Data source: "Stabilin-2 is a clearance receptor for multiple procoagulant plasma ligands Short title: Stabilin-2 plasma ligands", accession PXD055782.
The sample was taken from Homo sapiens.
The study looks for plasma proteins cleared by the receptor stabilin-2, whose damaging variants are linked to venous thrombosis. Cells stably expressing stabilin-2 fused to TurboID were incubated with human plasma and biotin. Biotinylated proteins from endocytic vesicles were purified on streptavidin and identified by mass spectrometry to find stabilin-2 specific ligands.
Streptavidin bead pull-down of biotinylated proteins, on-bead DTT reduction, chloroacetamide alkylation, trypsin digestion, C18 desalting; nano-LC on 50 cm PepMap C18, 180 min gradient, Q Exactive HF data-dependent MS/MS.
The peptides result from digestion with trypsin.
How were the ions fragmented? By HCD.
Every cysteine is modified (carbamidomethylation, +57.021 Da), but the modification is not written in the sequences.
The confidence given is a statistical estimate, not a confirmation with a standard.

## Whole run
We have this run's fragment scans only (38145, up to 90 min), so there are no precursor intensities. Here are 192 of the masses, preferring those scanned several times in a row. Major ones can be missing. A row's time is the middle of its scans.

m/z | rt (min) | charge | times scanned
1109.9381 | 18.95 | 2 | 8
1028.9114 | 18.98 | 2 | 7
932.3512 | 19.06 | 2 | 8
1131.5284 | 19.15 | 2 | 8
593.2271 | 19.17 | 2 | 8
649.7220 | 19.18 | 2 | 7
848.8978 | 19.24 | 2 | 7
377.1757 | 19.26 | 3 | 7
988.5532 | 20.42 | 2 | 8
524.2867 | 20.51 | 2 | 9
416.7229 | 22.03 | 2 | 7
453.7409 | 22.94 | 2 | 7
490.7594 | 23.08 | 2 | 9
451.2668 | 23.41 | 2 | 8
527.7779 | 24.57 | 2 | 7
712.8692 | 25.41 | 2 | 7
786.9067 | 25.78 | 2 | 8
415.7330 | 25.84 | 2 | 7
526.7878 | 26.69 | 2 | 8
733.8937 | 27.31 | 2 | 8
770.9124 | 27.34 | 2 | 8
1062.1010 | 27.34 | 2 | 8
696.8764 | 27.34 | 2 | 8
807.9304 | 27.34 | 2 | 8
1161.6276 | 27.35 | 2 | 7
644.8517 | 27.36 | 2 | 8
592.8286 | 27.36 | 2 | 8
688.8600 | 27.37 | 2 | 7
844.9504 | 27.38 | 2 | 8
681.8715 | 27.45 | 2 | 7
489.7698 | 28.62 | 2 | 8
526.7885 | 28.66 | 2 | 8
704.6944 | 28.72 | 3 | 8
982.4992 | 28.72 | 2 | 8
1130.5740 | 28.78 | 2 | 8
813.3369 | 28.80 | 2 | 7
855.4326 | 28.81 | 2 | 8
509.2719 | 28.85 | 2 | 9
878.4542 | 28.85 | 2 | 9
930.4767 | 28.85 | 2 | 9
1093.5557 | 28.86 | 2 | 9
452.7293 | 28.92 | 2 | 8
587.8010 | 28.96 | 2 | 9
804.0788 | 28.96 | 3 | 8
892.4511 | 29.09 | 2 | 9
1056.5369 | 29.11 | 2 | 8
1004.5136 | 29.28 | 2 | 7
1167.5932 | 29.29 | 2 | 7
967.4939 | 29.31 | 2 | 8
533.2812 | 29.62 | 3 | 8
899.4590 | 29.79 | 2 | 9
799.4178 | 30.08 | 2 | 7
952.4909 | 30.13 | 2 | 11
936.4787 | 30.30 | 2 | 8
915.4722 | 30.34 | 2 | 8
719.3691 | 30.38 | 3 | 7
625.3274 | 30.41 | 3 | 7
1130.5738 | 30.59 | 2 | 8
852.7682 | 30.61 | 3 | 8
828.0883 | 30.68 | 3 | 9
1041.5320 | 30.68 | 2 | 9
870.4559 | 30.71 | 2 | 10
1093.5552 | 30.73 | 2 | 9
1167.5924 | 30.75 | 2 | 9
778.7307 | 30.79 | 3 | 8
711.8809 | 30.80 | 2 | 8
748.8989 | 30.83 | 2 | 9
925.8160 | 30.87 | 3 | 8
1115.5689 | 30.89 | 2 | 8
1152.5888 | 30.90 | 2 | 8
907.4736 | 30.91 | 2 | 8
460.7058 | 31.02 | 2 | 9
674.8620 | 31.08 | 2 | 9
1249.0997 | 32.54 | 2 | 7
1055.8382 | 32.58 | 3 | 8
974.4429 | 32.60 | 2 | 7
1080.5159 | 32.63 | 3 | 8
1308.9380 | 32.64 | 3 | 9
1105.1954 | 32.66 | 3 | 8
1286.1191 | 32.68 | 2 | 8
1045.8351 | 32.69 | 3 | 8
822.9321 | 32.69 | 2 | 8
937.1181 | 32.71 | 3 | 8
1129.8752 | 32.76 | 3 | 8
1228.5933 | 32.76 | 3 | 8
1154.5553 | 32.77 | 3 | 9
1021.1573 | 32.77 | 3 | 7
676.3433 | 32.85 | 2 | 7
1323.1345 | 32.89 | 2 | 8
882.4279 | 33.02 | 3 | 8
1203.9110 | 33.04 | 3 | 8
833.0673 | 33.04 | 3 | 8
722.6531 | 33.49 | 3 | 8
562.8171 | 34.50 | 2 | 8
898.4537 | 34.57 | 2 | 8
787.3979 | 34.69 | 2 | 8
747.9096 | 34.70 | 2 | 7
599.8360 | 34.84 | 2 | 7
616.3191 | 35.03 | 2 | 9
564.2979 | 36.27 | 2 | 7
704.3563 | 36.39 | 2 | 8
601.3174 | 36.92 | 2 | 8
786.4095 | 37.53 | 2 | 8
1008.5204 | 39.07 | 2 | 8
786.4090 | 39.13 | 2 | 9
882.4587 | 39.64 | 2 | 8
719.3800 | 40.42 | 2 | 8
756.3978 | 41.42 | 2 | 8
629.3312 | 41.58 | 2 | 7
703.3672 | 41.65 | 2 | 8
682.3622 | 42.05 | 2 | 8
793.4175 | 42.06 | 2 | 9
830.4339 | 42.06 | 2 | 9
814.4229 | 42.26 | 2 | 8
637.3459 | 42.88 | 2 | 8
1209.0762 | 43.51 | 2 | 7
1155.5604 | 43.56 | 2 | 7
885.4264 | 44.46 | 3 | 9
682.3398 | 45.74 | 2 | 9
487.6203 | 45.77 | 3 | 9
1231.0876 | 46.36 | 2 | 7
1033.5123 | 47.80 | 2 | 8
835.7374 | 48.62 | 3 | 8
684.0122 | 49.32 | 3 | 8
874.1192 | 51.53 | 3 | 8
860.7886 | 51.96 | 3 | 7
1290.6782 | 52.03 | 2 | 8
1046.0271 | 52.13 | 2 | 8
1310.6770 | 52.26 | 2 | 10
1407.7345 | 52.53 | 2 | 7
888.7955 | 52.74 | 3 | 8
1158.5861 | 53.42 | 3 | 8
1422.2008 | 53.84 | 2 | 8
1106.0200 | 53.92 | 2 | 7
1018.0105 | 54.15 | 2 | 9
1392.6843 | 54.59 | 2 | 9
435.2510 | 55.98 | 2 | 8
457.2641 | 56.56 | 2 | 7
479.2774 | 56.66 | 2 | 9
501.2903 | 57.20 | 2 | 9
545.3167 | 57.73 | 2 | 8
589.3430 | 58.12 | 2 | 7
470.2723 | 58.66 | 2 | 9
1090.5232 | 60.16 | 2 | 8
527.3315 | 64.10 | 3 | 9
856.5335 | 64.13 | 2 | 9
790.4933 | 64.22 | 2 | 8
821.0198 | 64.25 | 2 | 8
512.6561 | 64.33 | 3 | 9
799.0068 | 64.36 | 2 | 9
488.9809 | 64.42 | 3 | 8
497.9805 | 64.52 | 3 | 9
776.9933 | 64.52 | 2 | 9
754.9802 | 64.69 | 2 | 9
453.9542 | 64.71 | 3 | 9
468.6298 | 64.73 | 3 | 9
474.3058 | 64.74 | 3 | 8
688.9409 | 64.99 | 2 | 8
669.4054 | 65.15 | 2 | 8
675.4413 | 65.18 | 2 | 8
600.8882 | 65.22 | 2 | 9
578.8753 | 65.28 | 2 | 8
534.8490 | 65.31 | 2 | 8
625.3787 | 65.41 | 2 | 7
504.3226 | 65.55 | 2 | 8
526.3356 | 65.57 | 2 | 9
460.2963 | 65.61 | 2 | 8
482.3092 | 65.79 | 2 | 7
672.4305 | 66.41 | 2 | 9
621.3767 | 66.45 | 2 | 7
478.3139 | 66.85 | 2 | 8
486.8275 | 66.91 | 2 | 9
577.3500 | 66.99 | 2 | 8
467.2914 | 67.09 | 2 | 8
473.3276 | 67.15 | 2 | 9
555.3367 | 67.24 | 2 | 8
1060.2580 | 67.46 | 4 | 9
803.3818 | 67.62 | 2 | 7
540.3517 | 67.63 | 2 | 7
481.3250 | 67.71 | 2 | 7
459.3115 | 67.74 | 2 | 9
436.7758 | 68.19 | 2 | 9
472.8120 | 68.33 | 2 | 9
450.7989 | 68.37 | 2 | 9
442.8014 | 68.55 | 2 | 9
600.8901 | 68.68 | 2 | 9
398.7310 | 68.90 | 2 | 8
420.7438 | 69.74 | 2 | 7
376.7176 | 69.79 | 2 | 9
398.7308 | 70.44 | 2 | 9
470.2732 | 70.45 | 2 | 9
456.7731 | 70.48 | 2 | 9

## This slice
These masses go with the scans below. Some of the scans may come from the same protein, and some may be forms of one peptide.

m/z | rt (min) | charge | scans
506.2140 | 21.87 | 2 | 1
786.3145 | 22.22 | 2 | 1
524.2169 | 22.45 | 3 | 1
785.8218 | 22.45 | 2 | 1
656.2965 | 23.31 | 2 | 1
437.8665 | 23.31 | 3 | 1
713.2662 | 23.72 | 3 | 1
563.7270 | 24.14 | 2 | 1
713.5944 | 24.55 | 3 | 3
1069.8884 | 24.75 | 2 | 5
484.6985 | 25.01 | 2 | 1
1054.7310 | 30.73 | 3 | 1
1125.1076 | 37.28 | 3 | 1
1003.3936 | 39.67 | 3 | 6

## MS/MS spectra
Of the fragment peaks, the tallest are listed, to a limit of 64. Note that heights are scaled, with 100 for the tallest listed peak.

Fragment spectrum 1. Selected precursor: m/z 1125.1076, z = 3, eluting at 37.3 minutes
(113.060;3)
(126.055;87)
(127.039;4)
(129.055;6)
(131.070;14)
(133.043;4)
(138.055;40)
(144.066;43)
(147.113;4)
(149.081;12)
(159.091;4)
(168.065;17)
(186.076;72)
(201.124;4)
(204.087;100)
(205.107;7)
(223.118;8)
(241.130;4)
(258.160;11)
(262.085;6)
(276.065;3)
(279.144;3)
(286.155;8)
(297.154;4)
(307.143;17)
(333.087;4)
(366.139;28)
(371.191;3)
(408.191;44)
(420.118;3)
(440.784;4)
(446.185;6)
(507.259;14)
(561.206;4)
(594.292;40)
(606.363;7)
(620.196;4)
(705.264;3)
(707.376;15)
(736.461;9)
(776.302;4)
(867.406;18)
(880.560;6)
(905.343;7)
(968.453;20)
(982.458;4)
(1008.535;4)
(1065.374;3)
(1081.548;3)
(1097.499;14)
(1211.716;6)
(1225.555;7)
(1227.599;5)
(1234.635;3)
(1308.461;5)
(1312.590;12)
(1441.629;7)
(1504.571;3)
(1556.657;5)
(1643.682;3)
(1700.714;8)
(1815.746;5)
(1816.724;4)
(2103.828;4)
Possible identities: unknown

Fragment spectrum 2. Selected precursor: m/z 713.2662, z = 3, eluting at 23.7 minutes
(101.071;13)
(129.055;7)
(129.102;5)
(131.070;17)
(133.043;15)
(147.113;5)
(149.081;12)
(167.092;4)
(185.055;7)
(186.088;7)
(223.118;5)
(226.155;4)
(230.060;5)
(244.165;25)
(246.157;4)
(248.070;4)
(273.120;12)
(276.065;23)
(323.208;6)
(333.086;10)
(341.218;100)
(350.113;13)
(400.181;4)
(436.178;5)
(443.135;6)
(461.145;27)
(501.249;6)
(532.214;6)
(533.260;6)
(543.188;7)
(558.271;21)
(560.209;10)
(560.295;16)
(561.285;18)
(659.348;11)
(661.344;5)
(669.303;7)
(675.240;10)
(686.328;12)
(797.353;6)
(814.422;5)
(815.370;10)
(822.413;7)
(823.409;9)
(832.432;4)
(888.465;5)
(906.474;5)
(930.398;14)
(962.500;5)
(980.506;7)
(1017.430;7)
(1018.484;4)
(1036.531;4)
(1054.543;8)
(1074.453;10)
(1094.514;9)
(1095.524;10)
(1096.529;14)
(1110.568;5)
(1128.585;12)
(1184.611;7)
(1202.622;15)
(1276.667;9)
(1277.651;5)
Possible identities:
1. CDGQVDCDNGSDEQGCPPK: 0.99
From: Low-density lipoprotein receptor (LDLR, P01130)
Peak labels:
y1 147.11
y2 244.17
y3 341.22
y4 501.25
y5 558.27
y6 686.33
y7 815.37
y8 930.40
y9 1017.43
y10 1074.45
b2 276.07
b3 333.09
b4 461.15
b5 560.21
b6 675.24
y1-H2O 129.10
y2-H2O 226.16
y3-H2O 323.21
y6-NH3 669.30
y7-H2O 797.35
b4-H2O 443.14
b5-NH3 543.19
a1 133.04
a2 248.07
a5 532.21
int GQ 186.09
int DGQV 400.18
imm(Q) 101.07

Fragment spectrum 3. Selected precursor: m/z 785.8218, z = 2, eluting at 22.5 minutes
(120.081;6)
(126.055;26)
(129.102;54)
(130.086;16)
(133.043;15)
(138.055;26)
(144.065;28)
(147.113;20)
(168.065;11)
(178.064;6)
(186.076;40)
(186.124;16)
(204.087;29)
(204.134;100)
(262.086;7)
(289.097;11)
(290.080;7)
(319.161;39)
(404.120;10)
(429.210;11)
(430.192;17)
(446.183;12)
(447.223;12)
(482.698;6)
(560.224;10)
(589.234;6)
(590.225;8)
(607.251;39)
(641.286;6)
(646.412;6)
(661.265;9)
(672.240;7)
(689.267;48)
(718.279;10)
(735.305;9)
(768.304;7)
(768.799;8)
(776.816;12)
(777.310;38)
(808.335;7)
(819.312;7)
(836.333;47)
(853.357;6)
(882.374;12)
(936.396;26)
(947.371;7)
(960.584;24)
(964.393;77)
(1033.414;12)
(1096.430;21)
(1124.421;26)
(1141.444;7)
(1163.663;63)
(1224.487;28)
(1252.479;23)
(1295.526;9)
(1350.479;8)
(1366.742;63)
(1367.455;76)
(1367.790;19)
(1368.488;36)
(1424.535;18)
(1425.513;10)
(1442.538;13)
Possible identities:
1. CERNEFQCQDGK: 0.99
From: Low-density lipoprotein receptor (LDLR, P01130)
Peak labels:
y1 147.11
y2 204.13
y3 319.16
y4 447.22
y5 607.25
y6 735.31
y7 882.37
y10²⁺ 641.29
b2 290.08
b3 446.18
b4 560.22
b5 689.27
b6 836.33
b7 964.39
b7²⁺ 482.70
b8 1124.42
b9 1252.48
b11 1424.54
y1-H2O 129.10
y1-NH3 130.09
y2-H2O 186.12
y4-H2O 429.21
y4-NH3 430.19
y5-H2O 589.23
y5-NH3 590.23
y6-NH3 718.28
b5-NH3 672.24
b6-NH3 819.31
b7-NH3 947.37
b10-NH3 1350.48
a1 133.04
a2 262.09
a6 808.34
a7 936.40
a8 1096.43
a9 1224.49
parent-H2O²⁺ 776.82
parent-NH3²⁺ 777.31
int QC 289.10
int CQD 404.12
imm(F) 120.08

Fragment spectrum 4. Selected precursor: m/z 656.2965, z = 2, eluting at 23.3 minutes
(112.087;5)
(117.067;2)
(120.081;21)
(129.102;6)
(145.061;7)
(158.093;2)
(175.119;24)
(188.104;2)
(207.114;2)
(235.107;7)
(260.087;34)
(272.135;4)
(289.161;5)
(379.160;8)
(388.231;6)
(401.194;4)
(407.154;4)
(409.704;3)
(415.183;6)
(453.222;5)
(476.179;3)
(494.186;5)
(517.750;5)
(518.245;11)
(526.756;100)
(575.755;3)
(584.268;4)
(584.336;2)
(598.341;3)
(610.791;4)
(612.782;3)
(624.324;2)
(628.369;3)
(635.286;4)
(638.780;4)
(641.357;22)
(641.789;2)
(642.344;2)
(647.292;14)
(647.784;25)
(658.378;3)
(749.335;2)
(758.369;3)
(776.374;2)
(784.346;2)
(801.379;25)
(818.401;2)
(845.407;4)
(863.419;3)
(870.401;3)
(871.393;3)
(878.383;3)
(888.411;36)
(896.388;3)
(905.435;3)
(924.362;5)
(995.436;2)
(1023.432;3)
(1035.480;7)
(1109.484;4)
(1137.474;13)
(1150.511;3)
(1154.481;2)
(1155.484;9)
Possible identities:
1. SGDFSCGGRVNR: 0.99
From: Low-density lipoprotein receptor (LDLR, P01130)
Peak labels:
y1 175.12
y2 289.16
y3 388.23
y6 658.38
y7 818.40
y7²⁺ 409.70
y8 905.44
y8²⁺ 453.22
y9²⁺ 526.76
y10²⁺ 584.27
y11²⁺ 612.78
b2 145.06
b3 260.09
b4 407.15
b5 494.19
b9 924.36
b10 1023.43
b11 1137.47
y1-NH3 158.09
y2-NH3 272.14
y6-NH3 641.36
y7-NH3 801.38
y7-NH3²⁺ 401.19
y8-NH3 888.41
y9-NH3 1035.48
y9-H2O²⁺ 517.75
y9-NH3²⁺ 518.25
y10-NH3 1150.51
y10-NH3²⁺ 575.76
b5-H2O 476.18
a2 117.07
a4 379.16
a10 995.44
a11 1109.48
parent-H2O²⁺ 647.29
parent-NH3²⁺ 647.78
int FS-CO 207.11
int FS 235.11
imm(R-NH3) 112.09
imm(F) 120.08

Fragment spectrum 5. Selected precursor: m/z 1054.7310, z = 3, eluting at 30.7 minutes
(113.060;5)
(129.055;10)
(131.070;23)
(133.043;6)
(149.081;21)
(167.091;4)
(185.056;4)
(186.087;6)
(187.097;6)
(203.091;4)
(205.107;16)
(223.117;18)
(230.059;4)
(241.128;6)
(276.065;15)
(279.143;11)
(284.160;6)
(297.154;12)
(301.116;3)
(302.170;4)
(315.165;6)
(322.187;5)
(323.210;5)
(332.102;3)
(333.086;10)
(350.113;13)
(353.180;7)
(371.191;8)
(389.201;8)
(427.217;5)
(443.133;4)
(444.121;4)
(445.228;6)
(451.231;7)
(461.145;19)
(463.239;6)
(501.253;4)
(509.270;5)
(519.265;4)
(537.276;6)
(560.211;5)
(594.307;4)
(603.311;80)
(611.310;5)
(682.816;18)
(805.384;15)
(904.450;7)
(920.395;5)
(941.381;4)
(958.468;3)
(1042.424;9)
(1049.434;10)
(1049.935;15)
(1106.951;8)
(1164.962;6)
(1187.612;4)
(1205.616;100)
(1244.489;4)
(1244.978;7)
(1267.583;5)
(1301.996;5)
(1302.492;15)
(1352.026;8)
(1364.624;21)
Against scan 2, this peptide measures about 1024.39 Da heavier. The peaks in common include scan 2's b2, b3, b4 and b5.
Possible identities:
1. CDGQVDCDN(deam)GSDEQGCPPKTCSQDEFR: 0.90
From: Low-density lipoprotein receptor (LDLR, P01130)
Peak labels:
y2 322.19
y3 451.23
y7 941.38
y8 1042.42
y10 1267.58
y11 1364.62
y11²⁺ 682.82
y18²⁺ 1049.43
y19²⁺ 1106.95
y21²⁺ 1244.49
y22²⁺ 1302.00
b2 276.07
b3 333.09
b4 461.15
b5 560.21
b4-H2O 443.13
b4-NH3 444.12
a1 133.04
int DGQ 301.12
int PPK 323.21
y18²⁺ M+1 1049.94
y22²⁺ M+1 1302.49

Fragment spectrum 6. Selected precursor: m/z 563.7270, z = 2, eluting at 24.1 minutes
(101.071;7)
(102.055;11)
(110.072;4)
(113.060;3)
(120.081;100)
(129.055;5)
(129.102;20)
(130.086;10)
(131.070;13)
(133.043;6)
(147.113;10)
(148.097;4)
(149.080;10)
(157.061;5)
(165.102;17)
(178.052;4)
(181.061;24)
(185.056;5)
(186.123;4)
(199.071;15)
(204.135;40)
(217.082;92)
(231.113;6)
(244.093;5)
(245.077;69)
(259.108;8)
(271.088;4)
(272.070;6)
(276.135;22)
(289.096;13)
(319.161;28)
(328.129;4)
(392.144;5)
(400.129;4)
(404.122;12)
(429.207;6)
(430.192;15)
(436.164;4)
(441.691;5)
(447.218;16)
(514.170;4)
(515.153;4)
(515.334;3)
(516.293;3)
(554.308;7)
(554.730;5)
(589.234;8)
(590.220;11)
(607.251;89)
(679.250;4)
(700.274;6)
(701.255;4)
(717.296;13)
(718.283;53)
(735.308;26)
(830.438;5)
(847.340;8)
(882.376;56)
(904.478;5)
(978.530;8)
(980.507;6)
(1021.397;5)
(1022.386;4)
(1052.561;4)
Relative to scan 3, the neutral mass is about 444.19 Da lighter. Shared peaks include that scan's y1, y2, y3, y4, y5, y6 and y7. Moved by the same mass: that scan's b5 to 245.08 (b2 here), b6 to 392.14 (b3 here).
Possible identities:
1. N(deam)EFQCQDGK: 0.99
From: Low-density lipoprotein receptor (LDLR, P01130)
Peak labels:
y1 147.11
y2 204.14
y3 319.16
y4 447.22
y5 607.25
y6 735.31
y7 882.38
y7²⁺ 441.69
b2 245.08
b3 392.14
y1-H2O 129.10
y1-NH3 130.09
y2-H2O 186.12
y4-H2O 429.21
y4-NH3 430.19
y5-H2O 589.23
y5-NH3 590.22
y6-H2O 717.30
y6-NH3 718.28
a2 217.08
int QD 244.09
int FQ 276.14
int QC 289.10
int CQD 404.12
int FQC 436.16
imm(Q) 101.07
imm(E) 102.06
imm(F) 120.08
imm(C(cam)) 133.04

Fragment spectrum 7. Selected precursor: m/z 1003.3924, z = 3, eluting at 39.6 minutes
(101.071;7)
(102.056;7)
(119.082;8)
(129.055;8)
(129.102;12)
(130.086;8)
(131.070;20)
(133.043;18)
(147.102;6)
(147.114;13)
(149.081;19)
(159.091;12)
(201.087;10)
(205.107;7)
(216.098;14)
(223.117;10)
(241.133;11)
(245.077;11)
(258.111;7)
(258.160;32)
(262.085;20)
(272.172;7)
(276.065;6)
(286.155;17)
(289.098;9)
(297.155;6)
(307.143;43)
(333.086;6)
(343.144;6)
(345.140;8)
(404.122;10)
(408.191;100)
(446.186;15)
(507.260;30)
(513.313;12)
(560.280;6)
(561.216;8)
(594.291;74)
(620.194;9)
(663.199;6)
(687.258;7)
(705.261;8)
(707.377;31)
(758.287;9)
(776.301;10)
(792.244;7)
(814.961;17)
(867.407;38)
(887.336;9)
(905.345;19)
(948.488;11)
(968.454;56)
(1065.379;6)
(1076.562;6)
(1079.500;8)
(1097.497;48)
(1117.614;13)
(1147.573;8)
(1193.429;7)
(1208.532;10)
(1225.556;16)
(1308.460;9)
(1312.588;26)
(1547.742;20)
Possible identities:
1. WVCDGSAECQDGSDESQETCLSVTCK: 0.99
From: Low-density lipoprotein receptor (LDLR, P01130)
Peak labels:
y1 147.11
y2 307.14
y3 408.19
y4 507.26
y5 594.29
y6 707.38
y7 867.41
y8 968.45
y9 1097.50
y10 1225.56
y11 1312.59
b2 286.16
b3 446.19
b4 561.22
b6 705.26
b7 776.30
b8 905.35
b9 1065.38
b10 1193.43
b11 1308.46
y1-H2O 129.10
y1-NH3 130.09
y10-NH3 1208.53
b6-H2O 687.26
b7-H2O 758.29
b8-H2O 887.34
a2 258.16
int AE 201.09
int SQ 216.10
int DE 245.08
int TC 262.09
int CD 276.07
int CQ 289.10
int CDG 333.09
int ESQ 345.14
int CQD 404.12
imm(Q) 101.07
imm(E) 102.06
imm(C(cam)) 133.04
imm(W) 159.09

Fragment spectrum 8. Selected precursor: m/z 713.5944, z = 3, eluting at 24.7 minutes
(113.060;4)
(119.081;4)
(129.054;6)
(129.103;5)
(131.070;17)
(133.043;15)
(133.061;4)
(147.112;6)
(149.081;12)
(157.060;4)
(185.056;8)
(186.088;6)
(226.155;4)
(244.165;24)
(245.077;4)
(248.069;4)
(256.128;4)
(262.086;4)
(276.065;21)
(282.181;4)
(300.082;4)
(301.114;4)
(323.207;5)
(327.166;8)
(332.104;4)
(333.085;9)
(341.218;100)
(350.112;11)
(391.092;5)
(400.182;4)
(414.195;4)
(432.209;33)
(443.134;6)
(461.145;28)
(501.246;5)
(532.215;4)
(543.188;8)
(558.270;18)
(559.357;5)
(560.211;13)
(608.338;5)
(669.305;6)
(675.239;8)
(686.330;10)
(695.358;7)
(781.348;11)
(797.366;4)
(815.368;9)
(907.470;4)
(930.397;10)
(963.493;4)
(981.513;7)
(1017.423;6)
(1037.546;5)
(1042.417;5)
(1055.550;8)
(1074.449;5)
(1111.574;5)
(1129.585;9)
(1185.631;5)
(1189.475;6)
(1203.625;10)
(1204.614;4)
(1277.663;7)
Compared with scan 2, this peptide measures about 0.98 Da heavier. The peaks in common include that scan's y3, y4, y5, y6, y7, y8, y9 and y10.
Possible identities:
1. CDGQVDCDN(deam)GSDEQGCPPK: 0.98
From: Low-density lipoprotein receptor (LDLR, P01130)
Peak labels:
y1 147.11
y2 244.17
y3 341.22
y4 501.25
y5 558.27
y6 686.33
y7 815.37
y8 930.40
y9 1017.42
y10 1074.45
y11 1189.48
b2 276.07
b3 333.09
b4 461.15
b5 560.21
b6 675.24
y1-H2O 129.10
y2-H2O 226.16
y3-H2O 323.21
y6-NH3 669.31
y7-H2O 797.37
b4-H2O 443.13
b5-NH3 543.19
a1 133.04
a2 248.07
a5 532.22
int GQ 186.09
int DE 245.08
int DGQ 301.11
int DCD 391.09
int DGQV 400.18

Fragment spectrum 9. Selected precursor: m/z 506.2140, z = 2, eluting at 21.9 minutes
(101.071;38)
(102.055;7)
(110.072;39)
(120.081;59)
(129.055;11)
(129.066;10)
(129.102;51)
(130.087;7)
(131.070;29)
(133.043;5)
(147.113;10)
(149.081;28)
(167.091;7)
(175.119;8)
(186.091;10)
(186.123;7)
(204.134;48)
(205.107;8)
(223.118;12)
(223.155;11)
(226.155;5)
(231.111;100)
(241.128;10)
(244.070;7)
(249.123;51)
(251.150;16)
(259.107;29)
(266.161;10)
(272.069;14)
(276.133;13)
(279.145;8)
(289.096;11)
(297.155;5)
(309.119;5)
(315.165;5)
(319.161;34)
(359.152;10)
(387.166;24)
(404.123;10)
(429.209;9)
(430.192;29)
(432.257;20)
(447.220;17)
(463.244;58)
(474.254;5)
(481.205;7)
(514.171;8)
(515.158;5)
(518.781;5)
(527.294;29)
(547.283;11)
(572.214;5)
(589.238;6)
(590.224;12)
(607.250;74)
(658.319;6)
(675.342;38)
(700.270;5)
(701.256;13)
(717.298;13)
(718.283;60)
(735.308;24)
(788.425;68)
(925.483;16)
Relative to scan 3, the neutral mass is about 559.22 Da lighter. The peaks in common include scan 3's y1, y2, y3, y4, y5 and y6.
Possible identities:
1. EFQCQDGK: 0.99
From: Low-density lipoprotein receptor (LDLR, P01130)
Peak labels:
y1 147.11
y2 204.13
y3 319.16
y4 447.22
y5 607.25
y6 735.31
y1-H2O 129.10
y1-NH3 130.09
y2-H2O 186.12
y4-H2O 429.21
y4-NH3 430.19
y5-H2O 589.24
y5-NH3 590.22
y6-H2O 717.30
y6-NH3 718.28
y6-H2O²⁺ 359.15
b2-H2O 259.11
b3-H2O 387.17
a1 102.06
a2 249.12
int CQD 404.12
imm(Q) 101.07
imm(F) 120.08
imm(C(cam)) 133.04

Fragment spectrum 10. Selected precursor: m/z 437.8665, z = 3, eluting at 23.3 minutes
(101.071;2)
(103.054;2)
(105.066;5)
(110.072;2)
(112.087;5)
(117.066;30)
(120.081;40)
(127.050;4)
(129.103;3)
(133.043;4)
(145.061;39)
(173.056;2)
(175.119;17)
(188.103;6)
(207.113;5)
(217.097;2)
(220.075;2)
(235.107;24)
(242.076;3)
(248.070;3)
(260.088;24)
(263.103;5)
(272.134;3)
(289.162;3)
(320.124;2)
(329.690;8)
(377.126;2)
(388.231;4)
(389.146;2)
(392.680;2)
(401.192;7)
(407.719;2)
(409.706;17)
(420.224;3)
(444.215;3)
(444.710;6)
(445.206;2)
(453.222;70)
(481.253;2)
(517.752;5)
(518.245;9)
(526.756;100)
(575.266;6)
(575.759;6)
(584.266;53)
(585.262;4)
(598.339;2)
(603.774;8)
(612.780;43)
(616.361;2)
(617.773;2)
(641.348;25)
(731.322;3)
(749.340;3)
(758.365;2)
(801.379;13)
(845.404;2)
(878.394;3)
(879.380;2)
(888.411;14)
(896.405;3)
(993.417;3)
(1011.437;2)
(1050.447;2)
The same neutral mass as scan 4, at another charge and at about the same time. Shared peaks include that scan's y1, y2, y3, y7²⁺, y8²⁺, y9²⁺, y10²⁺ and y11²⁺.
Possible identities:
1. SGDFSCGGRVNR: 0.99
From: Low-density lipoprotein receptor (LDLR, P01130)
Peak labels:
y1 175.12
y2 289.16
y3 388.23
y6²⁺ 329.69
y7²⁺ 409.71
y8²⁺ 453.22
y9²⁺ 526.76
y10²⁺ 584.27
y11²⁺ 612.78
b2 145.06
b3 260.09
y2-NH3 272.13
y6-NH3 641.35
y7-NH3 801.38
y7-NH3²⁺ 401.19
y8-NH3 888.41
y8-H2O²⁺ 444.22
y8-NH3²⁺ 444.71
y9-H2O²⁺ 517.75
y9-NH3²⁺ 518.25
y10-H2O²⁺ 575.27
y10-NH3²⁺ 575.76
y11-H2O²⁺ 603.77
b2-H2O 127.05
b3-H2O 242.08
b4-H2O 389.15
a2 117.07
int GD 173.06
int FS-CO 207.11
int FS-H2O 217.10
int SC-CO 220.08
int FS 235.11
int SC 248.07
int DF 263.10
int GDF 320.12
imm(R-NH3) 112.09
imm(F) 120.08
imm(C(cam)) 133.04

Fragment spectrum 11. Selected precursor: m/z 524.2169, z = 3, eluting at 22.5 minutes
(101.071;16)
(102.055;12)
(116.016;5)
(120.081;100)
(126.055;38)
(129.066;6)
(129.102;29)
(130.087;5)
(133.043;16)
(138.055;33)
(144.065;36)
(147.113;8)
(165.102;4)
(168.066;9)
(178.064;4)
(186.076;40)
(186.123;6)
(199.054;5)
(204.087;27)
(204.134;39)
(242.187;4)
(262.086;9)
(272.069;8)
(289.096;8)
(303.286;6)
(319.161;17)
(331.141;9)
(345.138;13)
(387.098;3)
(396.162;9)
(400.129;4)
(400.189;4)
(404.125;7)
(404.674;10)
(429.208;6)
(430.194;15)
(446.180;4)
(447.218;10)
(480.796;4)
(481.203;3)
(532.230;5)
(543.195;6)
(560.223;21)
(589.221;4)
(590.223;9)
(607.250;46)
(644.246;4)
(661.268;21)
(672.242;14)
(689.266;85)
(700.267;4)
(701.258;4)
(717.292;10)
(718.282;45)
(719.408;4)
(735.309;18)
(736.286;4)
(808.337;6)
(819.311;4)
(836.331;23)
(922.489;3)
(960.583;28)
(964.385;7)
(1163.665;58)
The same neutral mass as scan 3, in a different charge state and at about the same time. Recurring here: that scan's b6, b7, y1, y2, y3, y4, y5 and y6.
Possible identities:
1. CERNEFQCQDGK: 0.99
From: Low-density lipoprotein receptor (LDLR, P01130)
Peak labels:
y1 147.11
y2 204.13
y3 319.16
y4 447.22
y5 607.25
y6 735.31
b3 446.18
b4 560.22
b5 689.27
b5²⁺ 345.14
b6 836.33
b7 964.39
y1-H2O 129.10
y1-NH3 130.09
y2-H2O 186.12
y4-H2O 429.21
y4-NH3 430.19
y5-NH3 590.22
y6-H2O 717.29
y6-NH3 718.28
b2-H2O 272.07
b4-NH3 543.20
b5-NH3 672.24
b6-NH3 819.31
a1 133.04
a2 262.09
a4 532.23
a5 661.27
a6 808.34
int QC 289.10
int CQD 404.13
imm(Q) 101.07
imm(E) 102.06
imm(F) 120.08

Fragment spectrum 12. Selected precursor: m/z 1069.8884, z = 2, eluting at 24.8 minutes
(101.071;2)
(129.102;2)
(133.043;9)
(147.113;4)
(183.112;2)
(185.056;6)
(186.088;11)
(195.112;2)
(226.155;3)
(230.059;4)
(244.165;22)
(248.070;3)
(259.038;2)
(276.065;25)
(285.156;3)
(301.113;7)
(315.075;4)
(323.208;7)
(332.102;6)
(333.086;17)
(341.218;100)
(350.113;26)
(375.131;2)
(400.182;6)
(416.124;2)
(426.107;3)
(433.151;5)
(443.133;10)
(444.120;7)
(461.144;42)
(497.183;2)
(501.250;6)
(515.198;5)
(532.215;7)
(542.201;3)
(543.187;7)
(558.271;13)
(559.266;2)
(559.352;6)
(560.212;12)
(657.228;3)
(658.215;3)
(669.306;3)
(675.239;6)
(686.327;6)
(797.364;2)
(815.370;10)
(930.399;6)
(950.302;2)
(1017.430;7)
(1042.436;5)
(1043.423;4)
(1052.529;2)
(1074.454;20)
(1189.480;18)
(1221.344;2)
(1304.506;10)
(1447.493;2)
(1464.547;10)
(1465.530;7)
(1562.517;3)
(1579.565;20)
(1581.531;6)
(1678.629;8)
Same neutral mass as scan 8, in a different charge state and at about the same time. Shared peaks include scan 8's y4, y5, y6, y7, y8, y9, y10 and y11.
Possible identities:
1. CDGQVDCDN(deam)GSDEQGCPPK: 0.99
From: Low-density lipoprotein receptor (LDLR, P01130)
Peak labels:
y1 147.11
y2 244.17
y3 341.22
y4 501.25
y5 558.27
y6 686.33
y7 815.37
y8 930.40
y9 1017.43
y10 1074.45
y11 1189.48
y12 1304.51
y13 1464.55
y14 1579.57
y15 1678.63
b2 276.07
b3 333.09
b4 461.14
b5 560.21
b6 675.24
b8 950.30
y1-H2O 129.10
y2-H2O 226.16
y3-H2O 323.21
y6-NH3 669.31
y7-H2O 797.36
b3-H2O 315.08
b4-H2O 443.13
b4-NH3 444.12
b5-H2O 542.20
b5-NH3 543.19
b6-H2O 657.23
b6-NH3 658.22
a1 133.04
a2 248.07
a4 433.15
a5 532.22
int GQ 186.09
int PP 195.11
int GQV 285.16
int DGQ 301.11
int VDC 375.13
int DGQV 400.18
imm(Q) 101.07

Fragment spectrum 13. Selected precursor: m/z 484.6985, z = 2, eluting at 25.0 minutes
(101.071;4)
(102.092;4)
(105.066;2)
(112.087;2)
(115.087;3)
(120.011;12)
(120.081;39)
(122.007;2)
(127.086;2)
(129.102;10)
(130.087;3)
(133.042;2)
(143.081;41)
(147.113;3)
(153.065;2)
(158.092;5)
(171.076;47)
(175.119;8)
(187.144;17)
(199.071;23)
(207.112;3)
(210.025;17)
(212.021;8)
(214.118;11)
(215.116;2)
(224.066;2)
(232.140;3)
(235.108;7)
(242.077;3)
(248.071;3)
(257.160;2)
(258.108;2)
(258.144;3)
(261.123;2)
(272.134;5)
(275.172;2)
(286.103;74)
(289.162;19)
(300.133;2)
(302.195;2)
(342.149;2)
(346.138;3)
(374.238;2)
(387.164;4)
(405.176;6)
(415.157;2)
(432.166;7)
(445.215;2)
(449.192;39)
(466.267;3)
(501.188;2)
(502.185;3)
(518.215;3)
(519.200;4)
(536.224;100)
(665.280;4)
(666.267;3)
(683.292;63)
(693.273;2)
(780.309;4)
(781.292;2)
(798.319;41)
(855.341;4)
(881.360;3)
Possible identities:
1. (+26)-SGDFSCGGR: 0.85
2. other: 0.15
From: Low-density lipoprotein receptor (LDLR, P01130)
Peak labels:
y1 175.12
y2 232.14
y3 289.16
y4 449.19
y5 536.22
y6 683.29
y6²⁺ 342.15
y7 798.32
y8 855.34
b2 171.08
b3 286.10
y1-NH3 158.09
y2-NH3 215.12
y3-NH3 272.13
y4-NH3 432.17
y5-H2O 518.22
y5-NH3 519.20
y6-H2O 665.28
y6-NH3 666.27
y7-H2O 780.31
y7-NH3 781.29
b2-H2O 153.07
b4-H2O 415.16
a2 143.08
a3 258.11
int FS-CO 207.11
int FS 235.11
int SC 248.07
imm(R-NH3) 112.09
imm(F) 120.08
imm(C(cam)) 133.04

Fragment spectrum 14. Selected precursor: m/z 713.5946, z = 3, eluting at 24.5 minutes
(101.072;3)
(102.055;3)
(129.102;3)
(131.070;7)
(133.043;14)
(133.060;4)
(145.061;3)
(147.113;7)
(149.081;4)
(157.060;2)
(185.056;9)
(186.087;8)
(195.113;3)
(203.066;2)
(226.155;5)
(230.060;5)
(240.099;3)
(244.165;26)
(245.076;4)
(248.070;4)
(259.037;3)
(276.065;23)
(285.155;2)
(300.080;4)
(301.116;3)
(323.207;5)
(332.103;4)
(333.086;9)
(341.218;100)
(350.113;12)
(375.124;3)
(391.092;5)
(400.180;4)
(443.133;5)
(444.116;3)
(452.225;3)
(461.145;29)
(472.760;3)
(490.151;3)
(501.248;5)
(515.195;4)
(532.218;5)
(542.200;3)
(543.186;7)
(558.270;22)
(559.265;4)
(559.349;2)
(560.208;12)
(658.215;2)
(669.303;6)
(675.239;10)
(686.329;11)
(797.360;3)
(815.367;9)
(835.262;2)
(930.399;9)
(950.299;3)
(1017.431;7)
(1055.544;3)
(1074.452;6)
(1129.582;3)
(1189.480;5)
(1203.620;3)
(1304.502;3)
Same neutral mass as scan 12, in a different charge state and at about the same time. The peaks in common include that scan's y5, y6, y7, y8, y9, y10, y11 and y12.
Possible identities:
1. CDGQVDCDN(deam)GSDEQGCPPK: 0.99
From: Low-density lipoprotein receptor (LDLR, P01130)
Peak labels:
y1 147.11
y2 244.17
y3 341.22
y4 501.25
y5 558.27
y6 686.33
y7 815.37
y8 930.40
y9 1017.43
y10 1074.45
y11 1189.48
y12 1304.50
b2 276.07
b3 333.09
b4 461.15
b5 560.21
b6 675.24
b8 950.30
y1-H2O 129.10
y2-H2O 226.16
y3-H2O 323.21
y6-NH3 669.30
y7-H2O 797.36
b4-H2O 443.13
b4-NH3 444.12
b5-H2O 542.20
b5-NH3 543.19
b6-NH3 658.22
a1 133.04
a2 248.07
a5 532.22
int GS 145.06
int SD-H2O 185.06
int GQ 186.09
int PP 195.11
int SD 203.07
int DE 245.08
int GQV 285.16
int DGQ 301.12
int DCD 391.09
int DGQV 400.18
imm(Q) 101.07
imm(E) 102.06

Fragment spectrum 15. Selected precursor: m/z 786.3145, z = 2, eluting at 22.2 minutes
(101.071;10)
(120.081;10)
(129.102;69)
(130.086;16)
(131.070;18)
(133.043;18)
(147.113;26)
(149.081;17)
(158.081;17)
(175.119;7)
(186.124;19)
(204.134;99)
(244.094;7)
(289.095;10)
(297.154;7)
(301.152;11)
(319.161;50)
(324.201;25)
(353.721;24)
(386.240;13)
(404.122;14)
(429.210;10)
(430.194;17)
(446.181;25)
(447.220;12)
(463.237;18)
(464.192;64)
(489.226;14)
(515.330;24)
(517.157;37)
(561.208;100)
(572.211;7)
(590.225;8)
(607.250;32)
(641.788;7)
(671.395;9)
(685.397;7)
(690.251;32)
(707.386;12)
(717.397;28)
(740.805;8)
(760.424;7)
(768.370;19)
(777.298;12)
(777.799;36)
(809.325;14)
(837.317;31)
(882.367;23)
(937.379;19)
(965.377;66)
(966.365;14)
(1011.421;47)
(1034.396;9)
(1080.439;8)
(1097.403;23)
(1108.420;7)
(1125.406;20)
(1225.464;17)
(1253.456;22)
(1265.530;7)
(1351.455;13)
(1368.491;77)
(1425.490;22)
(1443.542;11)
Relative to scan 3, this peptide measures about 0.99 Da heavier. The peaks in common include that scan's b3, y1, y2, y3, y4 and y5. Moved by the same mass: scan 3's b4 to 561.21, b5 to 690.25, b6 to 837.32, b7 to 965.38, b8 to 1125.41.
Possible identities:
1. CERN(deam)EFQCQDGK: 0.99
From: Low-density lipoprotein receptor (LDLR, P01130)
Peak labels:
y1 147.11
y2 204.13
y3 319.16
y4 447.22
y5 607.25
y8 1011.42
b3 446.18
b4 561.21
b5 690.25
b6 837.32
b7 965.38
b8 1125.41
b9 1253.46
b10 1368.49
y1-H2O 129.10
y1-NH3 130.09
y2-H2O 186.12
y3-H2O 301.15
y4-H2O 429.21
y4-NH3 430.19
y5-NH3 590.23
y10-NH3 1265.53
b10-NH3 1351.46
a1 133.04
a6 809.33
a7 937.38
a9 1225.46
parent-NH3²⁺ 777.80
int QD 244.09
int QC 289.10
int CQD 404.12
imm(Q) 101.07
imm(F) 120.08

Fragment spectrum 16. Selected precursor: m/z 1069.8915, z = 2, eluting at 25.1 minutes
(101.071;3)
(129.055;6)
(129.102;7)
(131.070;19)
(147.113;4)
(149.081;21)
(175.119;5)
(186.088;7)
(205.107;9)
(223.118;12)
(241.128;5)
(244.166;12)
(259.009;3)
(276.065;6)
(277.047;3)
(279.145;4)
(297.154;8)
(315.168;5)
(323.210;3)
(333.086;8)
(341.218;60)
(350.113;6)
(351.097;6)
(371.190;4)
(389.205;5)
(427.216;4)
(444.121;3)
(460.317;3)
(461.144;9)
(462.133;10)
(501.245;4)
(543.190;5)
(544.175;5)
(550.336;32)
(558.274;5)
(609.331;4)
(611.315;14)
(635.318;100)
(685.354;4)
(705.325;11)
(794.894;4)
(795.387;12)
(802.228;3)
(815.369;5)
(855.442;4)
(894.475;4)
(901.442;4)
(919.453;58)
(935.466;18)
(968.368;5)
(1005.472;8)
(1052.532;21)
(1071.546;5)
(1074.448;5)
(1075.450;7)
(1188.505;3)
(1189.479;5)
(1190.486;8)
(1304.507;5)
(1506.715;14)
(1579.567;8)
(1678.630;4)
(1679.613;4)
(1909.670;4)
Same precursor as scan 12 and at about the same time. The peaks in common include scan 12's y4, y5, y7, y10, y11, y12, y14 and y15.
Possible identities:
1. CDGQVDCDN(deam)GSDEQGCPPK: 0.95
From: Low-density lipoprotein receptor (LDLR, P01130)
Peak labels:
y1 147.11
y2 244.17
y3 341.22
y4 501.25
y5 558.27
y7 815.37
y10 1074.45
y11 1189.48
y12 1304.51
y14 1579.57
y15 1678.63
b2 276.07
b3 333.09
b4 461.14
y1-H2O 129.10
y3-H2O 323.21
b4-NH3 444.12
b5-NH3 543.19
imm(Q) 101.07

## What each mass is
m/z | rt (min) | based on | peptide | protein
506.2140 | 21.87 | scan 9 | EFQCQDGK | LDLR
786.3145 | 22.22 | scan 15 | CERN(deam)EFQCQDGK | LDLR
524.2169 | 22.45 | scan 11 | CERNEFQCQDGK | LDLR
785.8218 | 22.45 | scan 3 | CERNEFQCQDGK | LDLR
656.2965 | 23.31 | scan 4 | SGDFSCGGRVNR | LDLR
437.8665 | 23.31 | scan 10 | SGDFSCGGRVNR | LDLR
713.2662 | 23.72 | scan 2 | CDGQVDCDNGSDEQGCPPK | LDLR
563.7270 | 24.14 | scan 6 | N(deam)EFQCQDGK | LDLR
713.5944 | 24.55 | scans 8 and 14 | CDGQVDCDN(deam)GSDEQGCPPK | LDLR
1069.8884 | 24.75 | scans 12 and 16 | CDGQVDCDN(deam)GSDEQGCPPK | LDLR
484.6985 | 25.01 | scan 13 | (+26)-SGDFSCGGR | LDLR
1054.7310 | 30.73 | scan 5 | CDGQVDCDN(deam)GSDEQGCPPKTCSQDEFR | LDLR
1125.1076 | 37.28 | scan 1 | no label | -
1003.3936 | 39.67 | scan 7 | WVCDGSAECQDGSDESQETCLSVTCK | LDLR

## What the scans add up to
- Scans 2, 3, 4, 5, 6, 7, 8, 9, 10, 11, 12, 13, 14, 15 and 16: 8 peptides of Low-density lipoprotein receptor (LDLR, P01130). These scans cover residues 27-38, 44-81 and 89-115 of its 860 residues.